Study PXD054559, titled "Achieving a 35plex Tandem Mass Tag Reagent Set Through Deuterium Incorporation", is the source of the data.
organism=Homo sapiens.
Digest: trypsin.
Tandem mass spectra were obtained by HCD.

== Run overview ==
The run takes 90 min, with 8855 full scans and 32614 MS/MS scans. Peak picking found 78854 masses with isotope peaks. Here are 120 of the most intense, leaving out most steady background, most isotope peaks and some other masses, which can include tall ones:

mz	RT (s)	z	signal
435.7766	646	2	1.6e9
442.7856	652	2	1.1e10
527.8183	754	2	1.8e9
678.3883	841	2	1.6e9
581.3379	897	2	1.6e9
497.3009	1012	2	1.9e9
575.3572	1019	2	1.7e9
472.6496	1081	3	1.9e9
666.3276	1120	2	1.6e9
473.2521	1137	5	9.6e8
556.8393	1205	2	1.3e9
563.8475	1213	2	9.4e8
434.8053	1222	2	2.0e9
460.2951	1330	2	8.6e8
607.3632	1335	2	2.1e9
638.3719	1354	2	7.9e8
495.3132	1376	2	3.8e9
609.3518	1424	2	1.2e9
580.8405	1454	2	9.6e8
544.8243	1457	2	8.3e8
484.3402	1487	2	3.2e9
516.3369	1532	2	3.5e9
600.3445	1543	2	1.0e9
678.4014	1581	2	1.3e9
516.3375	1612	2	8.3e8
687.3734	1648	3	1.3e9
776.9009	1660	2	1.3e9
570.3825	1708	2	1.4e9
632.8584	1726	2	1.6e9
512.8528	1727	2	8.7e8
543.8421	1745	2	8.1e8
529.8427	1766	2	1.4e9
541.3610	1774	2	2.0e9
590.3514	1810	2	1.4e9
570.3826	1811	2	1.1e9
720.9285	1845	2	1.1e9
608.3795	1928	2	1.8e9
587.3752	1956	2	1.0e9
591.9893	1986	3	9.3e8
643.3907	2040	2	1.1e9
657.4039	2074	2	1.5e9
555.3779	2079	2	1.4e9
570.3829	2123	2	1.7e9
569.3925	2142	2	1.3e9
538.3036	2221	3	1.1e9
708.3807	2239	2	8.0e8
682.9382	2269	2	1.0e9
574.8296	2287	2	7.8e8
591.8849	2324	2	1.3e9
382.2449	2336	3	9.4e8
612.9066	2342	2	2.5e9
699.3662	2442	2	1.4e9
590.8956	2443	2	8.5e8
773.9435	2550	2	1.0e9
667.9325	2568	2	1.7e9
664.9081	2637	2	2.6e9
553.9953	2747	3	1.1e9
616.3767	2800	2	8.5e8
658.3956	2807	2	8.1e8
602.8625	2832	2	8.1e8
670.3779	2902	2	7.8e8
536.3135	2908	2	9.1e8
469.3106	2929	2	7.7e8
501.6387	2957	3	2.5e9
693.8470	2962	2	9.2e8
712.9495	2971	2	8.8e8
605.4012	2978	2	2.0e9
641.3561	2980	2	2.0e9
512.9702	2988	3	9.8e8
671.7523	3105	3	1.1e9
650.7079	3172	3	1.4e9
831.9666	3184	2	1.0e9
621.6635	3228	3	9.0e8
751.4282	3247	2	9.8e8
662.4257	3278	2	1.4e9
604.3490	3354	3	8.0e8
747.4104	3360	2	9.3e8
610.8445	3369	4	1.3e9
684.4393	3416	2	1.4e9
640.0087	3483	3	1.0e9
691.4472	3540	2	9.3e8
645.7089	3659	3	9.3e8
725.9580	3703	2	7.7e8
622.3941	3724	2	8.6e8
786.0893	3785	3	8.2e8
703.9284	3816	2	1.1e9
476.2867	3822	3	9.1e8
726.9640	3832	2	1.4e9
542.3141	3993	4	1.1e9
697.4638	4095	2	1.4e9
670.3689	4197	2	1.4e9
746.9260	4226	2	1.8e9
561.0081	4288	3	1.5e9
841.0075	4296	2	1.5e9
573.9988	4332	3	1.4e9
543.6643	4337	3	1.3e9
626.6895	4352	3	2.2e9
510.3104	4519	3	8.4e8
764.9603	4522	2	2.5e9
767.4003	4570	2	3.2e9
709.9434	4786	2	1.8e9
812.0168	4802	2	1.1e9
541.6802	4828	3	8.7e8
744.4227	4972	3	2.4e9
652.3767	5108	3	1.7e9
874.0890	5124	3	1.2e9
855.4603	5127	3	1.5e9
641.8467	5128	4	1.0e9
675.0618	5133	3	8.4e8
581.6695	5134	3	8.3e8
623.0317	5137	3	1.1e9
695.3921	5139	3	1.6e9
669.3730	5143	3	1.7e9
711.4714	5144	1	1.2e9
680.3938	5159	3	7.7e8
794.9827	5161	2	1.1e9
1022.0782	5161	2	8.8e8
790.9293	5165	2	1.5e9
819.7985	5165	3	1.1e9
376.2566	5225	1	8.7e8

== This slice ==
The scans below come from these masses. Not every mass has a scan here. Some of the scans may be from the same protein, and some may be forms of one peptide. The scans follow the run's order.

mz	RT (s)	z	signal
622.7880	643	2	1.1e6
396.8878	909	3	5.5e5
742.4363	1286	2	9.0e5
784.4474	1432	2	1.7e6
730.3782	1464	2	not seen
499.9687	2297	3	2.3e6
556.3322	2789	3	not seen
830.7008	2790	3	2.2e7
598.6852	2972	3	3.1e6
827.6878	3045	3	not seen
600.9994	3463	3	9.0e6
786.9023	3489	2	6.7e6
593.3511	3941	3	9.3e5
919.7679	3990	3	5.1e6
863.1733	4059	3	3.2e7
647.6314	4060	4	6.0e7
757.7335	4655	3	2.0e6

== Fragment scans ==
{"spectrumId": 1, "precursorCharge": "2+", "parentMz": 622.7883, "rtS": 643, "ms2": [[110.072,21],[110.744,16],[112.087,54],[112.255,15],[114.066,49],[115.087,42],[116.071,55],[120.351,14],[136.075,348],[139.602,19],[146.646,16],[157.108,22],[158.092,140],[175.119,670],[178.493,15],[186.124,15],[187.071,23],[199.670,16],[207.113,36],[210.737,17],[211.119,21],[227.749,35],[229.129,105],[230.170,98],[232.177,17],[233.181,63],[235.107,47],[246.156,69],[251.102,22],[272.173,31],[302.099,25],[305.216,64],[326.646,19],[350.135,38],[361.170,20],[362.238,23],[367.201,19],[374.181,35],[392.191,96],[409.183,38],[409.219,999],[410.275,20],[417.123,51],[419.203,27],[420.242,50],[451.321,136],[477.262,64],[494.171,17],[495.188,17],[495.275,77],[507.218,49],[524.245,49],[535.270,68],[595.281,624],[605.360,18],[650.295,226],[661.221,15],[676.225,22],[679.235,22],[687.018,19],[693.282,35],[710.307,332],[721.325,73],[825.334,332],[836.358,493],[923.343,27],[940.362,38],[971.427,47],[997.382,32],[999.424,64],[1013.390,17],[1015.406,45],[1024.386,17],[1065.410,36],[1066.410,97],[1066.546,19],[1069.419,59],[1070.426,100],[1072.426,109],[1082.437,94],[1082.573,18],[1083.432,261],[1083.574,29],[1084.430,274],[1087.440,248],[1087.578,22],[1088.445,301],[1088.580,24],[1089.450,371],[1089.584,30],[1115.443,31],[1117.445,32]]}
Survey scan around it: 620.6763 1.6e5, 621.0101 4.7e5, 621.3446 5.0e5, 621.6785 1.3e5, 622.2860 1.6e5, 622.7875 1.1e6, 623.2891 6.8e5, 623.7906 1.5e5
Interpreted peaks:
| m/z | ion |
|---|---|
| 175.119 | y1 +R |
| 246.156 | y2 +A |
| 409.219 | y3 +Y |
| 524.245 | y4 +D |
| 595.281 | y5 +A |
| 710.307 | y6 +D |
| 825.334 | y7 +D |
| 420.242 | b1 +(tmtpro)-D |
| 535.270 | b2 +D |
| 650.295 | b3 +D |
| 721.325 | b4 +A |
| 836.358 | b5 +D |
| 999.424 | b6 +Y |
| 157.108 | y1-H2O |
| 158.092 | y1-NH3 |
| 229.129 | y2-NH3 |
| 392.191 | y3-NH3 |
| 507.218 | y4-NH3 |
| 693.282 | y6-NH3 |
| 971.427 | a6 |
| 187.071 | internal DA |
| 207.113 | internal YA-CO |
| 235.107 | internal YA |
| 302.099 | internal DDA |
| 350.135 | internal ADY |
| 417.123 | internal DDAD |
| 112.087 | imm(R-NH3) |
| 136.075 | imm(Y) |
| 305.216 | cleaved tag |
Possible sequences:
1. (tmtpro)-DDDADYAR [near certain, 99%]

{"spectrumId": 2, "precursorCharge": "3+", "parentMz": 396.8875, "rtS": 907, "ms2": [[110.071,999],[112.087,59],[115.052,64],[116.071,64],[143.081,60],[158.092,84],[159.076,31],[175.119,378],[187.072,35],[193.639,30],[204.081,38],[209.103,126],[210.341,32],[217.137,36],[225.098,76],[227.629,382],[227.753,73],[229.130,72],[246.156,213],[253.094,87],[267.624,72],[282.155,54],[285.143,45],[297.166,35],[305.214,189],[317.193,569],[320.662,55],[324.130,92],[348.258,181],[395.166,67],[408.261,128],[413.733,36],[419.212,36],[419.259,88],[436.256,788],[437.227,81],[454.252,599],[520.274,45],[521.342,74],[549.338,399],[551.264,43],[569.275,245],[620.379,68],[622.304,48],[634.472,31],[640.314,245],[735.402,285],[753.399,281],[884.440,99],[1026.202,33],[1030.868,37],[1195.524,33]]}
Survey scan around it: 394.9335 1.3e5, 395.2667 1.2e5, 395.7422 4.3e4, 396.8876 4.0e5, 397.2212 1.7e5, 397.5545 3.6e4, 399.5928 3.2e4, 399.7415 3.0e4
Interpreted peaks:
| m/z | ion |
|---|---|
| 175.119 | y1 +R |
| 246.156 | y2 +A |
| 317.193 | y3 +A |
| 454.252 | y4 +H |
| 227.629 | y4^2 |
| 569.275 | y5 +D |
| 285.143 | y5^2 |
| 640.314 | y6 +A |
| 320.662 | y6^2 |
| 753.399 | y7 +L |
| 436.256 | b1 +(tmtpro)-M |
| 549.338 | b2 +L |
| 620.379 | b3 +A |
| 735.402 | b4 +D |
| 158.092 | y1-NH3 |
| 229.130 | y2-NH3 |
| 437.227 | y4-NH3 |
| 551.264 | y5-H2O |
| 622.304 | y6-H2O |
| 408.261 | a1 |
| 521.342 | a2 |
| 143.081 | internal AA |
| 159.076 | internal AD-CO |
| 187.072 | internal AD |
| 209.103 | internal HA |
| 225.098 | internal DH-CO |
| 253.094 | internal DH |
| 324.130 | internal ADH |
| 395.166 | internal ADHA |
| 110.071 | imm(H) |
| 112.087 | imm(R-NH3) |
| 305.214 | cleaved tag |
Possible sequences:
1. (tmtpro)-MLADHAAR [near certain, 99%]

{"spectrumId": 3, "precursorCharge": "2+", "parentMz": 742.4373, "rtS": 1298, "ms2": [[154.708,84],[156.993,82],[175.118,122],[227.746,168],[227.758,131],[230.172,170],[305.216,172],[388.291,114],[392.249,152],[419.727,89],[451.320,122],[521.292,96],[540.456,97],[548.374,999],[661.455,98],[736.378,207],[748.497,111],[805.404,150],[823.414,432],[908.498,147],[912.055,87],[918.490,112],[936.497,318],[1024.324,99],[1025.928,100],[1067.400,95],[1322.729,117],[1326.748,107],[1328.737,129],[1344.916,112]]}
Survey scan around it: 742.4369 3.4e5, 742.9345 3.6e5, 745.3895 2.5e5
Interpreted peaks:
| m/z | ion |
|---|---|
| 451.320 | y1 +K(tmtpro) |
| 548.374 | y2 +P |
| 661.455 | y3 +L |
| 748.497 | y4 +S |
| 392.249 | b1 +(tmtpro)-S |
| 521.292 | b2 +E |
| 736.378 | b4 +SQ |
| 823.414 | b5 +S |
| 936.497 | b6 +L |
| 805.404 | b5-H2O |
| 918.490 | b6-H2O |
| 908.498 | a6 |
| 305.216 | cleaved tag |
Possible sequences:
1. (tmtpro)-SESQSLPK(tmtpro) [near certain, 99%]

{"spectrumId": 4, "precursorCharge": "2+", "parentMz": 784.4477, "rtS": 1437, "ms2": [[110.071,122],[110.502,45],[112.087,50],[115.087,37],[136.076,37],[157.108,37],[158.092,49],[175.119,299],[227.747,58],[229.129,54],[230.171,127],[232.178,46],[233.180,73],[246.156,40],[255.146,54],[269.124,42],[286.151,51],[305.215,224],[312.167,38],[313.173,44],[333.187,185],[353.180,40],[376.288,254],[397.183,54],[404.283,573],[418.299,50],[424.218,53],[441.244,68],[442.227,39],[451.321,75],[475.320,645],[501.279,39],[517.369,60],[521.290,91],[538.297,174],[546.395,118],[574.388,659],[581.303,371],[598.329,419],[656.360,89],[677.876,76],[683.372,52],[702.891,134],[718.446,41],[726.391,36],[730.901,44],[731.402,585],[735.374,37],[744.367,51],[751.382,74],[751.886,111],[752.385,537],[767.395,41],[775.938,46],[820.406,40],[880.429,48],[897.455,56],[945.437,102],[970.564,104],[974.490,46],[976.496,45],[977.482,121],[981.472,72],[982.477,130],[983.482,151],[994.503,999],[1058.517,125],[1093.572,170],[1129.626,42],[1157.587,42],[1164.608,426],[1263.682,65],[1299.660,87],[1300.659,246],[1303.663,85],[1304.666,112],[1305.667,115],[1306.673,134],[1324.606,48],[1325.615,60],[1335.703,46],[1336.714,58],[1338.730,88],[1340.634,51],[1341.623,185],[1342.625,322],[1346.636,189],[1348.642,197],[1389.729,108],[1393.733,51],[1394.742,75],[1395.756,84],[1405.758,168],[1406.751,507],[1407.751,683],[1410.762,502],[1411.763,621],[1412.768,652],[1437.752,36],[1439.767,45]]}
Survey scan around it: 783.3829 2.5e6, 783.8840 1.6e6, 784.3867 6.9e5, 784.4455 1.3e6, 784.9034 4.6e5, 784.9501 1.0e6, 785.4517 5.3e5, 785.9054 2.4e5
Interpreted peaks:
| m/z | ion |
|---|---|
| 175.119 | y1 +R |
| 246.156 | y2 +A |
| 501.279 | y5 +PSA |
| 598.329 | y6 +P |
| 726.391 | y7 +Q |
| 897.455 | y9 +NG |
| 994.503 | y10 +P |
| 1093.572 | y11 +V |
| 1164.608 | y12 +A |
| 404.283 | b1 +(tmtpro)-V |
| 475.320 | b2 +A |
| 574.388 | b3 +V |
| 970.564 | b7 |
| 157.108 | y1-H2O |
| 158.092 | y1-NH3 |
| 229.129 | y2-NH3 |
| 581.303 | y6-NH3 |
| 880.429 | y9-NH3 |
| 976.496 | y10-H2O |
| 977.482 | y10-NH3 |
| 376.288 | a1 |
| 546.395 | a3 |
| 775.938 | p-NH3^2 |
| 269.124 | internal PNG |
| 353.180 | internal PPSA |
| 397.183 | internal PNGQ |
| 424.218 | internal PPSAA |
| 112.087 | imm(R-NH3) |
| 305.215 | cleaved tag |
Possible sequences:
1. (tmtpro)-VAVPNGQPPSAAR [near certain, 99%]

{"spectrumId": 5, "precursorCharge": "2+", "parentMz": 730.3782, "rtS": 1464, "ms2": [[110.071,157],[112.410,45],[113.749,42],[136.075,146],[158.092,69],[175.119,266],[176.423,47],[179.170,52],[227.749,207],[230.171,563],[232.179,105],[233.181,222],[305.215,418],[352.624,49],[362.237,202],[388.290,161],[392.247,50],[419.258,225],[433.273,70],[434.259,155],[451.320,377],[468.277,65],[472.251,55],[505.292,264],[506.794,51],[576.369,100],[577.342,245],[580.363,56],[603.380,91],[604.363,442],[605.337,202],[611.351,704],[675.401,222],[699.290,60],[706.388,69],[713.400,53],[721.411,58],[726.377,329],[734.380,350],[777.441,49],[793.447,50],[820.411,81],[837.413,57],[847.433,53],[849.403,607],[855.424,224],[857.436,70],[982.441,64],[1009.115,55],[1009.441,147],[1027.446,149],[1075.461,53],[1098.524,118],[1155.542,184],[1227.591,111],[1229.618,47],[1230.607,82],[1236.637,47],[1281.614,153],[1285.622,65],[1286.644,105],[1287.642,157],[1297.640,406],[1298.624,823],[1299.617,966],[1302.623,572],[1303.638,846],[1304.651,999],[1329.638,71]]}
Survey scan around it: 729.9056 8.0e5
Interpreted peaks:
| m/z | ion |
|---|---|
| 451.320 | y1 +K(tmtpro) |
| 611.351 | y2 +C(cam) |
| 726.377 | y3 +D |
| 855.424 | y4 +E |
| 1098.524 | y6 +GW |
| 362.237 | b1 +(tmtpro)-G |
| 419.258 | b2 +G |
| 605.337 | b3 +W |
| 734.380 | b4 +E |
| 849.403 | b5 +D |
| 1009.441 | b6 +C(cam) |
| 837.413 | y4-H2O |
| 577.342 | a3 |
| 706.388 | a4 |
| 305.215 | cleaved tag |
Possible sequences:
1. (tmtpro)-GGWEDC(cam)K(tmtpro) [near certain, 99%]

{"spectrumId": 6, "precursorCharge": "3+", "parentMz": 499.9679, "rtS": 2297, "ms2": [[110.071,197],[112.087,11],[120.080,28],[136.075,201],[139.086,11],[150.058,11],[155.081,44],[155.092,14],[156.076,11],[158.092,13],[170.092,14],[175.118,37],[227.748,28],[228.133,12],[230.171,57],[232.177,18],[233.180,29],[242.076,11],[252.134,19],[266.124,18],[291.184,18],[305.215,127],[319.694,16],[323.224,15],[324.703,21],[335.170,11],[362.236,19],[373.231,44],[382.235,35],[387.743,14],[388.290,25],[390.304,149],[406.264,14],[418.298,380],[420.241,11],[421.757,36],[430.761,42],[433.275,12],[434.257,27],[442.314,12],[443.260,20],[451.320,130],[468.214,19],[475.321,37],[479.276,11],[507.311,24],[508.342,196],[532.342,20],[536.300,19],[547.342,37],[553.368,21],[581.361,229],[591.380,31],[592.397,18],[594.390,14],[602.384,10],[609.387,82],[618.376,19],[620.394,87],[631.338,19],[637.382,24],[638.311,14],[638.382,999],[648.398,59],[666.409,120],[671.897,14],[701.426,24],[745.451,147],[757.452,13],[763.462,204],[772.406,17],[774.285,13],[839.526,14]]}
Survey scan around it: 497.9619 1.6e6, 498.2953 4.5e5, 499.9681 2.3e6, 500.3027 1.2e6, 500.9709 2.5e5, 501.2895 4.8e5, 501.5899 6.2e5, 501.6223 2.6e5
Interpreted peaks:
| m/z | ion |
|---|---|
| 451.320 | y1 +K(tmtpro) |
| 508.342 | y2 +G |
| 609.387 | y3 +T |
| 666.409 | y4 +G |
| 763.462 | y5 +P |
| 382.235 | y5^2 |
| 430.761 | y6^2 +P |
| 418.298 | b1 +(tmtpro)-L |
| 581.361 | b2 +Y |
| 638.382 | b3 +G |
| 591.380 | y3-H2O |
| 648.398 | y4-H2O |
| 324.703 | y4-H2O^2 |
| 745.451 | y5-H2O |
| 373.231 | y5-H2O^2 |
| 421.757 | y6-H2O^2 |
| 390.304 | a1 |
| 553.368 | a2 |
| 155.081 | internal GP |
| 252.134 | internal GPP |
| 136.075 | imm(Y) |
| 305.215 | cleaved tag |
Possible sequences:
1. (tmtpro)-LYGPPGTGK(tmtpro) [near certain, 99%]

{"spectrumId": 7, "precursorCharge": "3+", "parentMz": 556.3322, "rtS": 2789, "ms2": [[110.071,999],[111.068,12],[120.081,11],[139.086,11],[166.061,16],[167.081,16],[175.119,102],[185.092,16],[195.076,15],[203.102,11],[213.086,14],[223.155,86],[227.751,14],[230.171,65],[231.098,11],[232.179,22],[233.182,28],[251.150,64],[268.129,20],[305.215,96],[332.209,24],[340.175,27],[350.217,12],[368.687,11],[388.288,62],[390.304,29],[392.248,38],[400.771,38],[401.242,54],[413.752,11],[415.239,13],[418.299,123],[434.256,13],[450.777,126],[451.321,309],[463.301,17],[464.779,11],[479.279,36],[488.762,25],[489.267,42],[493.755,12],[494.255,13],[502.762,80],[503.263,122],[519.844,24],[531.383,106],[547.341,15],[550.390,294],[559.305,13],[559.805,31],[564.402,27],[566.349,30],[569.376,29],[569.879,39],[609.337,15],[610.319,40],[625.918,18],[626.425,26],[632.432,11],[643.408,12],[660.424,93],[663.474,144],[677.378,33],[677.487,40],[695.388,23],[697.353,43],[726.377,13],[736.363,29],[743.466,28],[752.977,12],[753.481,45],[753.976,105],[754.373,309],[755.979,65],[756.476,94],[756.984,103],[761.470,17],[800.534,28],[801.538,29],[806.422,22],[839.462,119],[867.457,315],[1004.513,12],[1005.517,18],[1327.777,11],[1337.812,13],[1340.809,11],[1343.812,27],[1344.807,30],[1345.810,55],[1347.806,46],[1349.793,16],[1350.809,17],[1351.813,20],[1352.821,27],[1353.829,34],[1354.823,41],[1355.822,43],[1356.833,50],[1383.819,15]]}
Interpreted peaks:
| m/z | ion |
|---|---|
| 451.321 | y1 +K(tmtpro) |
| 550.390 | y2 +V |
| 663.474 | y3 +L |
| 800.534 | y4 +H |
| 400.771 | y4^2 |
| 392.248 | b1 +(tmtpro)-S |
| 479.279 | b2 +S |
| 610.319 | b3 +M |
| 697.353 | b4 +S |
| 754.373 | b5 +G |
| 867.457 | b6 +L |
| 1004.513 | b7 +H |
| 502.762 | b7^2 |
| 559.305 | b8^2 +L |
| 736.363 | b5-H2O |
| 493.755 | b7-H2O^2 |
| 726.377 | a5 |
| 839.462 | a6 |
| 223.155 | internal LH-CO |
| 251.150 | internal LH |
| 350.217 | internal HLV |
| 463.301 | internal LHLV |
| 110.071 | imm(H) |
| 305.215 | cleaved tag |
| 494.255 | b7-H2O^2+i |
| 801.538 | y4+i |
Possible sequences:
1. (tmtpro)-SSMSGLHLVK(tmtpro) [near certain, 99%]

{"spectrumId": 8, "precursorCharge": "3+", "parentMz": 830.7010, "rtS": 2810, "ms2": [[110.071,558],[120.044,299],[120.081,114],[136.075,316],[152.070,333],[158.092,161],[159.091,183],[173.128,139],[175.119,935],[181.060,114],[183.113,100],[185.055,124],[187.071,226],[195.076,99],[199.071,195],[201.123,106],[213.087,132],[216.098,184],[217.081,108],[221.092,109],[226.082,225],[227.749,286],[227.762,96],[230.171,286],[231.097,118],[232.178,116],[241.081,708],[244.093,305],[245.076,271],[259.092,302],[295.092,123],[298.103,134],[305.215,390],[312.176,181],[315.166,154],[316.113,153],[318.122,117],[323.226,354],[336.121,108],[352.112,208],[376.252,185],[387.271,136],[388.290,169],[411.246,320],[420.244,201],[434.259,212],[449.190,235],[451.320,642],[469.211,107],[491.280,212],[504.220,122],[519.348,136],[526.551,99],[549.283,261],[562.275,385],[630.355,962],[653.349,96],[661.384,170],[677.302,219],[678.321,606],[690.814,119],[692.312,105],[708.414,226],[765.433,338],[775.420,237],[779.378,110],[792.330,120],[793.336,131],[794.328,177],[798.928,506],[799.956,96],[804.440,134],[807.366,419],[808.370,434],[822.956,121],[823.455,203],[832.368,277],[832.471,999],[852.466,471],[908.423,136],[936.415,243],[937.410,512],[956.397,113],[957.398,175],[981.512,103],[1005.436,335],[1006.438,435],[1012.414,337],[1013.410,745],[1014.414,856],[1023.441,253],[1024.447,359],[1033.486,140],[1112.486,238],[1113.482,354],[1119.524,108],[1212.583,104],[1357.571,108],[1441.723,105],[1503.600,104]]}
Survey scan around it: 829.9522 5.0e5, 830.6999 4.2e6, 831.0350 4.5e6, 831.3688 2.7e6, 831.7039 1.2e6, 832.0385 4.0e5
Interpreted peaks:
| m/z | ion |
|---|---|
| 175.119 | y1 +R |
| 449.190 | y4 +GGC(cam) |
| 562.275 | y5 +I |
| 677.302 | y6 +D |
| 792.330 | y7 +D |
| 1012.414 | y9 +GY |
| 434.259 | b1 +(tmtpro)-E |
| 549.283 | b2 +D |
| 678.321 | b3 +E |
| 807.366 | b4 +E |
| 936.415 | b5 +E |
| 1023.441 | b6 +S |
| 158.092 | y1-NH3 |
| 318.122 | y2-NH3 |
| 1005.436 | b6-H2O |
| 779.378 | a4 |
| 315.166 | internal SLN |
| 336.121 | internal GYD |
| 136.075 | imm(Y) |
| 305.215 | cleaved tag |
| 808.370 | b4+i |
Possible sequences:
1. (tmtpro)-EDEEESLNEVGYDDIGGC(cam)R [near certain, 99%]

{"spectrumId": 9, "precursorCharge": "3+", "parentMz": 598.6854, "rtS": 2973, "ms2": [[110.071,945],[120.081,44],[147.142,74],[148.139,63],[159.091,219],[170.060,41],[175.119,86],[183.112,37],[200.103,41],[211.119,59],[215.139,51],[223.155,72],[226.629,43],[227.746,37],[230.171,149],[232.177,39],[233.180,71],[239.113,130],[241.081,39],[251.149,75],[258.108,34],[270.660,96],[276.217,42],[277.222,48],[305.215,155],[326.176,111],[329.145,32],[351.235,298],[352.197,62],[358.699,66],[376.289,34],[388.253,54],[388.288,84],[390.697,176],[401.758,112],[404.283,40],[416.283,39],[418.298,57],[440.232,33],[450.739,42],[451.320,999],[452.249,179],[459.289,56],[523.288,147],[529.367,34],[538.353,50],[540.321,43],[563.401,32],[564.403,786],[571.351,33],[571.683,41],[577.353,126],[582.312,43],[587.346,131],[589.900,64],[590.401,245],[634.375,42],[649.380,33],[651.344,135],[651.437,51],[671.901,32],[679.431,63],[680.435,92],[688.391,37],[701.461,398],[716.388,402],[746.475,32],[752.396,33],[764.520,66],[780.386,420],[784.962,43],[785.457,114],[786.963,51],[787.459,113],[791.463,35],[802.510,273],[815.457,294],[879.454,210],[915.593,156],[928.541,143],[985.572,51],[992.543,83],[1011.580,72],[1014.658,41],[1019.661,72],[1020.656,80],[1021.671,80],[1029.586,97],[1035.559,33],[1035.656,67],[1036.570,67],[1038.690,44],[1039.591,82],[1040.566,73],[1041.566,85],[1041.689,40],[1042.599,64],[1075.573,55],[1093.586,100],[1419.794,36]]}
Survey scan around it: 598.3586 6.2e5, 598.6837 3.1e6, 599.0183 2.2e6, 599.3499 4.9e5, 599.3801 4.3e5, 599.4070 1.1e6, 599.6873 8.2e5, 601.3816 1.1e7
Interpreted peaks:
| m/z | ion |
|---|---|
| 451.320 | y1 +K(tmtpro) |
| 564.403 | y2 +L |
| 701.461 | y3 +H |
| 351.235 | y3^2 |
| 802.510 | y4 +T |
| 401.758 | y4^2 |
| 915.593 | y5 +L |
| 1014.658 | y6 +V |
| 671.901 | y9^2 +AQE |
| 452.249 | b1 +(tmtpro)-M(ox) |
| 523.288 | b2 +A |
| 651.344 | b3 +Q |
| 780.386 | b4 +E |
| 879.454 | b5 +V |
| 992.543 | b6 +L |
| 1093.586 | b7 +T |
| 459.289 | b2-CH4SO |
| 587.346 | b3-CH4SO |
| 716.388 | b4-CH4SO |
| 815.457 | b5-CH4SO |
| 928.541 | b6-CH4SO |
| 1029.586 | b7-CH4SO |
| 1075.573 | b7-H2O |
| 752.396 | a4 |
| 577.353 | p-CH4SO^3 |
| 200.103 | internal AQ |
| 211.119 | internal TH-CO |
| 215.139 | internal LT |
| 223.155 | internal HL-CO |
| 239.113 | internal TH |
| 251.149 | internal HL |
| 258.108 | internal QE |
| 329.145 | internal AQE |
| 352.197 | internal LTH |
| 110.071 | imm(H) |
| 305.215 | cleaved tag |
Possible sequences:
1. (tmtpro)-M(ox)AQEVLTHLK(tmtpro) [near certain, 99%]

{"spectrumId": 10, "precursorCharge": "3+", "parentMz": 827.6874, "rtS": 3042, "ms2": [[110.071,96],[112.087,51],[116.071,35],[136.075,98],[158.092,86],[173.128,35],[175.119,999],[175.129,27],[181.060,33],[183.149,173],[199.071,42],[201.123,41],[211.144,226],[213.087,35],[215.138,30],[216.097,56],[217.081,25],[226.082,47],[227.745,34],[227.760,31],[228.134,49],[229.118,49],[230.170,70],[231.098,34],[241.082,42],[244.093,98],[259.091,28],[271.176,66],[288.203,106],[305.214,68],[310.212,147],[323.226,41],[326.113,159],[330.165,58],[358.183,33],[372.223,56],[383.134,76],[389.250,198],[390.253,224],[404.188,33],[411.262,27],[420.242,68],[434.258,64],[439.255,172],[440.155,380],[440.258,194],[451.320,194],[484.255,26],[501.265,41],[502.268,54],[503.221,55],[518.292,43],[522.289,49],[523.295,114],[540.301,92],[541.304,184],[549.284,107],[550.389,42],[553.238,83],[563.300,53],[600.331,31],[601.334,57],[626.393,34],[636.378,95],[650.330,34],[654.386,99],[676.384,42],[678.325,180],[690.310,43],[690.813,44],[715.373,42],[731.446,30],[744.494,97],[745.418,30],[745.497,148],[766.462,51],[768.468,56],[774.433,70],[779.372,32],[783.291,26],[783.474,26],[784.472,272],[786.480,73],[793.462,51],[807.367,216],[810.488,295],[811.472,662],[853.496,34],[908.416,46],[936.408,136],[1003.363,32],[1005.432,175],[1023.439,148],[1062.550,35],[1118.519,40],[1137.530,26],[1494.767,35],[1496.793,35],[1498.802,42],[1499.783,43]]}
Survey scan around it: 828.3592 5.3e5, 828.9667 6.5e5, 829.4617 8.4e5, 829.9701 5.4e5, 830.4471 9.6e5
Against scan 8, the neutral mass is about 9.04 Da lighter. Recurring here: that scan's b1, b2, b3, b4, b5, b6 and y1. Moved by the same mass: that scan's y4 to 440.155, y5 to 553.238, y7 to 783.291.
Interpreted peaks:
| m/z | ion |
|---|---|
| 175.119 | y1 +R |
| 326.113 | y2 +C(triox) |
| 383.134 | y3 +G |
| 440.155 | y4 +G |
| 553.238 | y5 +I |
| 783.291 | y7 +DD |
| 434.258 | b1 +(tmtpro)-E |
| 549.284 | b2 +D |
| 678.325 | b3 +E |
| 807.367 | b4 +E |
| 936.408 | b5 +E |
| 1023.439 | b6 +S |
| 158.092 | y1-NH3 |
| 1005.432 | b6-H2O |
| 1118.519 | b7-H2O |
| 650.330 | a3 |
| 779.372 | a4 |
| 908.416 | a5 |
| 228.134 | internal IGG |
| 330.165 | internal ESL |
| 112.087 | imm(R-NH3) |
| 136.075 | imm(Y) |
| 305.214 | cleaved tag |
Possible sequences:
1. (tmtpro)-EDEEESLNEVGYDDIGGC(triox)R [very likely, 90%]

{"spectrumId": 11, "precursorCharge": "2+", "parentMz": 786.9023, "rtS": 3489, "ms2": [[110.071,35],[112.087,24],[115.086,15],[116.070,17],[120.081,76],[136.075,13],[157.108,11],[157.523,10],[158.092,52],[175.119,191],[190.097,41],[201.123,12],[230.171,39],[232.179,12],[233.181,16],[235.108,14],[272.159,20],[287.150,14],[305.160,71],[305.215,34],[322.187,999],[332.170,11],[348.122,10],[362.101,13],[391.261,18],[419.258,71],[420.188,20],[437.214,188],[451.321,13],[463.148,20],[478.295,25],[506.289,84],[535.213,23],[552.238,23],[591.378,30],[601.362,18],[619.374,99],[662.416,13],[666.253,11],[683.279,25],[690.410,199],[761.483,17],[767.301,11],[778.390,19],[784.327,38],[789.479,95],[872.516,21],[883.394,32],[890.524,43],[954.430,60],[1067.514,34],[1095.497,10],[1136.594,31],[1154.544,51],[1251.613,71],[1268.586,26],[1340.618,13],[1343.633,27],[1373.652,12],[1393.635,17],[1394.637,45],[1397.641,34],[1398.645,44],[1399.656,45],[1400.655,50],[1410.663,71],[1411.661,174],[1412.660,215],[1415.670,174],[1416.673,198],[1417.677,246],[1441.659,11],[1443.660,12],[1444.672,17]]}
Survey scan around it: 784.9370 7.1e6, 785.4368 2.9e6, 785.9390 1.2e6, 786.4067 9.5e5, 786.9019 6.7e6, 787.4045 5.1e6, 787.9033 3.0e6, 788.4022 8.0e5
Interpreted peaks:
| m/z | ion |
|---|---|
| 175.119 | y1 +R |
| 322.187 | y2 +F |
| 437.214 | y3 +D |
| 552.238 | y4 +D |
| 683.279 | y5 +M |
| 784.327 | y6 +T |
| 883.394 | y7 +V |
| 954.430 | y8 +A |
| 1067.514 | y9 +L |
| 1154.544 | y10 +S |
| 419.258 | b1 +(tmtpro)-N |
| 506.289 | b2 +S |
| 619.374 | b3 +L |
| 690.410 | b4 +A |
| 789.479 | b5 +V |
| 890.524 | b6 +T |
| 1136.594 | b8 +MD |
| 1251.613 | b9 +D |
| 157.108 | y1-H2O |
| 158.092 | y1-NH3 |
| 305.160 | y2-NH3 |
| 420.188 | y3-NH3 |
| 535.213 | y4-NH3 |
| 666.253 | y5-NH3 |
| 767.301 | y6-NH3 |
| 601.362 | b3-H2O |
| 872.516 | b6-H2O |
| 391.261 | a1 |
| 478.295 | a2 |
| 591.378 | a3 |
| 662.416 | a4 |
| 761.483 | a5 |
| 778.390 | p-NH3^2 |
| 201.123 | internal SL |
| 272.159 | internal SLA |
| 348.122 | internal TMD |
| 362.101 | internal MDD |
| 463.148 | internal TMDD |
| 112.087 | imm(R-NH3) |
| 120.081 | imm(F) |
| 305.215 | cleaved tag |
Possible sequences:
1. (tmtpro)-NSLAVTMDDFR [near certain, 99%]

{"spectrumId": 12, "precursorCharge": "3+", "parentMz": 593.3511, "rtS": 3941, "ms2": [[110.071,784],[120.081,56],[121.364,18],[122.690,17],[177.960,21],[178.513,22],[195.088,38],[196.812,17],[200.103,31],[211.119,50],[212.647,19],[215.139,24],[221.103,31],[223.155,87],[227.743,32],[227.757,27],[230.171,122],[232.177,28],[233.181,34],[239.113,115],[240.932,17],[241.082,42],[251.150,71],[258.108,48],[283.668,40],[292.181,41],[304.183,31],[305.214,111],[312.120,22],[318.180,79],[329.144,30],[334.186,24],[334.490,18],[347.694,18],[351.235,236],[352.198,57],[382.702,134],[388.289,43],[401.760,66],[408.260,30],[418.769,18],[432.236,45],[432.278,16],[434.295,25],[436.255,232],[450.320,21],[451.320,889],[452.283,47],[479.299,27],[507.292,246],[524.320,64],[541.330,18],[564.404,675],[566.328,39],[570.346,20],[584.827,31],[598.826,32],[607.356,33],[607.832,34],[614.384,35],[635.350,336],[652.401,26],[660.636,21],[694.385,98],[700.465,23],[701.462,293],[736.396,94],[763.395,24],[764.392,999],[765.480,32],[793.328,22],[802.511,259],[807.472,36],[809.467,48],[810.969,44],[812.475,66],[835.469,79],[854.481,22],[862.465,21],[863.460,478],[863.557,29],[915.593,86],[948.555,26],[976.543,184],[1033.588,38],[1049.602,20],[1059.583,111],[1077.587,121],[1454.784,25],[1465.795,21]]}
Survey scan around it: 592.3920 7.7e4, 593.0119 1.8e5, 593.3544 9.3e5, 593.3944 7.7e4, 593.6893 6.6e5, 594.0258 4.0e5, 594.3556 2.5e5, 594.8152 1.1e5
Against scan 9, the neutral mass is about 16.00 Da lighter. Shared peaks include that scan's y1, y2, y3, y3^2, y4, y4^2 and y5. Shifted by that mass: scan 9's b1 to 436.255, b2 to 507.292, b3 to 635.350, b4 to 764.392, b5 to 863.460.
Interpreted peaks:
| m/z | ion |
|---|---|
| 451.320 | y1 +K(tmtpro) |
| 564.404 | y2 +L |
| 701.462 | y3 +H |
| 351.235 | y3^2 |
| 802.511 | y4 +T |
| 401.760 | y4^2 |
| 915.593 | y5 +L |
| 436.255 | b1 +(tmtpro)-M |
| 507.292 | b2 +A |
| 635.350 | b3 +Q |
| 764.392 | b4 +E |
| 863.460 | b5 +V |
| 976.543 | b6 +L |
| 1077.587 | b7 +T |
| 607.832 | b8^2 +H |
| 434.295 | y1-NH3 |
| 1059.583 | b7-H2O |
| 598.826 | b8-H2O^2 |
| 408.260 | a1 |
| 479.299 | a2 |
| 607.356 | a3 |
| 736.396 | a4 |
| 835.469 | a5 |
| 948.555 | a6 |
| 1049.602 | a7 |
| 200.103 | internal AQ |
| 211.119 | internal TH-CO |
| 215.139 | internal LT |
| 221.103 | internal TH-H2O |
| 223.155 | internal HL-CO |
| 239.113 | internal TH |
| 251.150 | internal HL |
| 258.108 | internal QE |
| 329.144 | internal AQE |
| 334.186 | internal LTH-H2O |
| 352.198 | internal LTH |
| 110.071 | imm(H) |
| 305.214 | cleaved tag |
Possible sequences:
1. (tmtpro)-MAQEVLTHLK(tmtpro) [very likely, 90%]

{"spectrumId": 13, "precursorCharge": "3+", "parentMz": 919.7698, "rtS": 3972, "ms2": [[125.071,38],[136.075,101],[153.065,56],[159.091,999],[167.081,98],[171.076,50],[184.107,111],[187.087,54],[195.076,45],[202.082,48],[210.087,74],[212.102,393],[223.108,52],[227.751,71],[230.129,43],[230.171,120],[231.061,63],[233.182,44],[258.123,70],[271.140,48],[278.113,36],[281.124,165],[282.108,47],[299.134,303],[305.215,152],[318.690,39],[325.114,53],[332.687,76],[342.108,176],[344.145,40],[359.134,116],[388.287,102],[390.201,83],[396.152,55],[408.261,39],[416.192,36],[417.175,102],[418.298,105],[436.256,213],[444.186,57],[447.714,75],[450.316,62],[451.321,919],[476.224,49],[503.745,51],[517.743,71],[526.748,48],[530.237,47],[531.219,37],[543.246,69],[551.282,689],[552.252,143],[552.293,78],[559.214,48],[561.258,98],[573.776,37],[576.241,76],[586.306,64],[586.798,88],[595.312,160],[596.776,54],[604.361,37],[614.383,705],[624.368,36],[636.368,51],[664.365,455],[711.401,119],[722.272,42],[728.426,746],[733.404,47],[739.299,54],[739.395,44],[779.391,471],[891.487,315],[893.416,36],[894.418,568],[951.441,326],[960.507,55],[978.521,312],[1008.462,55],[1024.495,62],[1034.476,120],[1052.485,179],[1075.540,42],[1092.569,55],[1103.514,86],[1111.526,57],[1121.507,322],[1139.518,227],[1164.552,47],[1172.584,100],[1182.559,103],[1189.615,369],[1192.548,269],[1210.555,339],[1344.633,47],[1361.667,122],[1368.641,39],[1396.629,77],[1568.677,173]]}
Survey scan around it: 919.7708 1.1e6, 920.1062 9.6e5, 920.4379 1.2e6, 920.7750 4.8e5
Interpreted peaks:
| m/z | ion |
|---|---|
| 451.321 | y1 +K(tmtpro) |
| 614.383 | y2 +Y |
| 728.426 | y3 +N |
| 891.487 | y4 +Y |
| 978.521 | y5 +S |
| 1092.569 | y6 +N |
| 1189.615 | y7 +P |
| 595.312 | y7^2 |
| 1361.667 | y9 +GD |
| 436.256 | b1 +(tmtpro)-M |
| 551.282 | b2 +D |
| 664.365 | b3 +I |
| 779.391 | b4 +D |
| 894.418 | b5 +D |
| 951.441 | b6 +G |
| 1052.485 | b7 +T |
| 1139.518 | b8 +S |
| 1210.555 | b9 +A |
| 1396.629 | b10 +W |
| 1568.677 | b12 +GD |
| 711.401 | y3-NH3 |
| 960.507 | y5-H2O |
| 1075.540 | y6-NH3 |
| 1172.584 | y7-NH3 |
| 586.306 | y7-H2O^2 |
| 586.798 | y7-NH3^2 |
| 1344.633 | y9-NH3 |
| 1034.476 | b7-H2O |
| 1121.507 | b8-H2O |
| 1192.548 | b9-H2O |
| 408.261 | a1 |
| 636.368 | a3 |
| 1024.495 | a7 |
| 1111.526 | a8 |
| 1182.559 | a9 |
| 1368.641 | a10 |
| 184.107 | internal PN-CO |
| 202.082 | internal NS |
| 212.102 | internal PN |
| 230.129 | internal AW-CO |
| 231.061 | internal DD |
| 258.123 | internal AW |
| 278.113 | internal YN |
| 281.124 | internal PNS-H2O |
| 299.134 | internal PNS |
| 344.145 | internal DID |
| 359.134 | internal WGD |
| 576.241 | internal PNSYN |
| 739.299 | internal PNSYNY |
| 136.075 | imm(Y) |
| 159.091 | imm(W) |
| 305.215 | cleaved tag |
Possible sequences:
1. (tmtpro)-MDIDDGTSAWGDPNSYNYK(tmtpro) [near certain, 99%]

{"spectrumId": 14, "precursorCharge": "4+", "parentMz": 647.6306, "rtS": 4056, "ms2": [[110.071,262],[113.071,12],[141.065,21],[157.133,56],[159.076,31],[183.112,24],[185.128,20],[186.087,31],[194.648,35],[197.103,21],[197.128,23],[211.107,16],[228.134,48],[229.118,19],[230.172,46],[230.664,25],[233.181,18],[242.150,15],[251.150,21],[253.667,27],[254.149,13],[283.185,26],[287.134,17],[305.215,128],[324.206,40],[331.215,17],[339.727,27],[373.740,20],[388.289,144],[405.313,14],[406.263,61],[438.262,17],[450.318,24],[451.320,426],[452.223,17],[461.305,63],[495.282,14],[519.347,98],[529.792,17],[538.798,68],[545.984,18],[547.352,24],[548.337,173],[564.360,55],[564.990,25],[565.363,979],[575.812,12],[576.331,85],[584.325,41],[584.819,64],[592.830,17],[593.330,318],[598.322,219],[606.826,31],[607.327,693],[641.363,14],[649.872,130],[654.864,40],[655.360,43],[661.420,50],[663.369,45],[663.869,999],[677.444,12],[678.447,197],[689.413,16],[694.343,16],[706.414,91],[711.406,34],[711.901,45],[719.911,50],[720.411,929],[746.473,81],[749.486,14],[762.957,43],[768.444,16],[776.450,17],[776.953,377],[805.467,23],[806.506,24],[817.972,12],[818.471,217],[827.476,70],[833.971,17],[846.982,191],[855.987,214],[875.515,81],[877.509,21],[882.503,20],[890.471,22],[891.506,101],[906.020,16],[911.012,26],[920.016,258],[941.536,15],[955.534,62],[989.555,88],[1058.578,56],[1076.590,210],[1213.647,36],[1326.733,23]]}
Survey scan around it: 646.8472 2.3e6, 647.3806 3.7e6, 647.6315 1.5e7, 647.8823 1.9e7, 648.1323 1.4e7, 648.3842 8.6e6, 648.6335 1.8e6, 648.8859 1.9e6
Interpreted peaks:
| m/z | ion |
|---|---|
| 451.320 | y1 +K(tmtpro) |
| 565.363 | y2 +N |
| 283.185 | y2^2 |
| 678.447 | y3 +L |
| 339.727 | y3^2 |
| 749.486 | y4 +A |
| 806.506 | y5 +G |
| 406.263 | b1 +(tmtpro)-T |
| 519.347 | b2 +I |
| 746.473 | b4 +QV |
| 875.515 | b5 +E |
| 989.555 | b6 +N |
| 1076.590 | b7 +S |
| 1213.647 | b8 +H |
| 607.327 | b8^2 |
| 1326.733 | b9 +L |
| 663.869 | b9^2 |
| 720.411 | b10^2 +I |
| 776.953 | b11^2 +L |
| 827.476 | b12^2 +T |
| 855.987 | b13^2 +G |
| 891.506 | b14^2 +A |
| 920.016 | b15^2 +G |
| 955.534 | b16^2 +A |
| 547.352 | y2-H2O |
| 548.337 | y2-NH3 |
| 661.420 | y3-NH3 |
| 331.215 | y3-NH3^2 |
| 1058.578 | b7-H2O |
| 598.322 | b8-H2O^2 |
| 654.864 | b9-H2O^2 |
| 655.360 | b9-NH3^2 |
| 711.406 | b10-H2O^2 |
| 711.901 | b10-NH3^2 |
| 768.444 | b11-NH3^2 |
| 818.471 | b12-H2O^2 |
| 846.982 | b13-H2O^2 |
| 882.503 | b14-H2O^2 |
| 911.012 | b15-H2O^2 |
| 141.065 | internal TG-H2O |
| 157.133 | internal AL-CO |
| 159.076 | internal TG |
| 185.128 | internal AL |
| 186.087 | internal GAG |
| 211.107 | internal VE-H2O |
| 228.134 | internal QV |
| 229.118 | internal VE |
| 242.150 | internal IQ |
| 251.150 | internal HL |
| 287.134 | internal TGAG |
| 452.223 | internal NSHL |
| 110.071 | imm(H) |
| 305.215 | cleaved tag |
Possible sequences:
1. (tmtpro)-TIQVENSHLILTGAGALNK(tmtpro) [near certain, 99%]

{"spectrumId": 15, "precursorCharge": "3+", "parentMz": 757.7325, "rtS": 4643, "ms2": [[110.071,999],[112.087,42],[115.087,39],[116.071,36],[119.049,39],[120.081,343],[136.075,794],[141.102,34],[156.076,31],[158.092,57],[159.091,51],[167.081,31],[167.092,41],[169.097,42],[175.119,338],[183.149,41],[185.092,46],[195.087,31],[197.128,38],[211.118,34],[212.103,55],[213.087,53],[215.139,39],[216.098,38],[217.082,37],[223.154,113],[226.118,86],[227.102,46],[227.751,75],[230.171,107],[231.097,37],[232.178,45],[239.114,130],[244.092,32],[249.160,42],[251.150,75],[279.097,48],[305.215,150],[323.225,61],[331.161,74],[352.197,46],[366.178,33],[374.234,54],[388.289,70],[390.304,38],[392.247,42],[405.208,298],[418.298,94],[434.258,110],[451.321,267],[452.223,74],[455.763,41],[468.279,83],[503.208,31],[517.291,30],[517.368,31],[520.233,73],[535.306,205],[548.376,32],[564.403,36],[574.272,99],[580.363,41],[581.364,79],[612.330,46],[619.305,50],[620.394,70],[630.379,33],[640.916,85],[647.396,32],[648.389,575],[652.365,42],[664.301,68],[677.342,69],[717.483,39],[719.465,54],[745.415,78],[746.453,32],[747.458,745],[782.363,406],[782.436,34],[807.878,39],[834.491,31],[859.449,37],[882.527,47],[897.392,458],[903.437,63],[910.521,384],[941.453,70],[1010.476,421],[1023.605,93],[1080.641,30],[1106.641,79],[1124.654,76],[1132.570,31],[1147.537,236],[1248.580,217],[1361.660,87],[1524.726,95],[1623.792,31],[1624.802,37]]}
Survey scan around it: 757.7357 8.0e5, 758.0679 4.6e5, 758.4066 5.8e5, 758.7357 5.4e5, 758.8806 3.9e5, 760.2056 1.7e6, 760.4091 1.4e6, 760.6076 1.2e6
Interpreted peaks:
| m/z | ion |
|---|---|
| 175.119 | y1 +R |
| 405.208 | y3 +TE |
| 520.233 | y4 +D |
| 619.305 | y5 +V |
| 782.363 | y6 +Y |
| 897.392 | y7 +D |
| 1010.476 | y8 +L |
| 1147.537 | y9 +H |
| 574.272 | y9^2 |
| 1248.580 | y10 +T |
| 1361.660 | y11 +L |
| 1524.726 | y12 +Y |
| 1623.792 | y13 +V |
| 434.258 | b1 +(tmtpro)-E |
| 535.306 | b2 +T |
| 648.389 | b3 +L |
| 747.458 | b4 +V |
| 910.521 | b5 +Y |
| 1023.605 | b6 +L |
| 1124.654 | b7 +T |
| 745.415 | b10^2 +HLD |
| 158.092 | y1-NH3 |
| 503.208 | y4-NH3 |
| 517.291 | b2-H2O |
| 630.379 | b3-H2O |
| 1106.641 | b7-H2O |
| 620.394 | a3 |
| 719.465 | a4 |
| 882.527 | a5 |
| 197.128 | internal TL-H2O |
| 211.118 | internal TH-CO |
| 213.087 | internal TE-H2O |
| 215.139 | internal TL |
| 217.082 | internal DT |
| 223.154 | internal HL-CO |
| 231.097 | internal TE |
| 239.114 | internal TH |
| 251.150 | internal HL |
| 279.097 | internal DY |
| 352.197 | internal LTH |
| 366.178 | internal HLD |
| 110.071 | imm(H) |
| 112.087 | imm(R-NH3) |
| 136.075 | imm(Y) |
| 305.215 | cleaved tag |
| 1624.802 | y13+i |
Possible sequences:
1. (tmtpro)-ETLVYLTHLDYVDTER [near certain, 99%]

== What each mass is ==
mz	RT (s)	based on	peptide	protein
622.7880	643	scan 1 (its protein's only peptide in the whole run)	(tmtpro)-DDDADYAR	POLR3A (rests on one peptide)
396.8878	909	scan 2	(tmtpro)-MLADHAAR	XPO1
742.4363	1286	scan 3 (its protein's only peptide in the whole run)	(tmtpro)-SESQSLPK(tmtpro)	RAD51AP1 (rests on one peptide)
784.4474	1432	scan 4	(tmtpro)-VAVPNGQPPSAAR	TNRC6B
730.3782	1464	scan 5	(tmtpro)-GGWEDC(cam)K(tmtpro)	TNRC6B
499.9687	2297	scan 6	(tmtpro)-LYGPPGTGK(tmtpro)	VCP (or a close relative)
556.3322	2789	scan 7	(tmtpro)-SSMSGLHLVK(tmtpro)	ACACA
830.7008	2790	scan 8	(tmtpro)-EDEEESLNEVGYDDIGGC(cam)R	VCP
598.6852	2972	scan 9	(tmtpro)-M(ox)AQEVLTHLK(tmtpro)	XPO1
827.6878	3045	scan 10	(tmtpro)-EDEEESLNEVGYDDIGGC(triox)R	VCP
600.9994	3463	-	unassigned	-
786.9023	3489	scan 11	(tmtpro)-NSLAVTMDDFR	VCP
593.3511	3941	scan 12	(tmtpro)-MAQEVLTHLK(tmtpro)	XPO1
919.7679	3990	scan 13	(tmtpro)-MDIDDGTSAWGDPNSYNYK(tmtpro)	TNRC6B
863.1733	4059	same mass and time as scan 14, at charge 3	(tmtpro)-TIQVENSHLILTGAGALNK(tmtpro)	ACACA
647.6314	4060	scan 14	(tmtpro)-TIQVENSHLILTGAGALNK(tmtpro)	ACACA
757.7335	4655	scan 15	(tmtpro)-ETLVYLTHLDYVDTER	XPO1

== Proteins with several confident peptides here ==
- Scans 2, 9, 12 and 15: 3 peptides of Exportin-1 (XPO1, O14980). These scans cover residues 7-14, 45-54 and 459-474 of its 1071 residues.
- Scans 4, 5 and 13: 3 peptides of Trinucleotide repeat-containing gene 6B protein (TNRC6B, Q9UPQ9). These scans cover residues 73-85, 795-801 and 887-905 of its 1833 residues.
- Scans 6, 8, 10 and 11: 3 peptides of Transitional endoplasmic reticulum ATPase (VCP, P55072). These scans cover residues 192-210, 243-251 and 443-453 of its 806 residues. 1 of the peptides could also come from a close relative.
- Scans 7 and 14: 2 peptides of Acetyl-CoA carboxylase 1 (ACACA, Q13085). These scans cover residues 77-86 and 1838-1856 of its 2346 residues.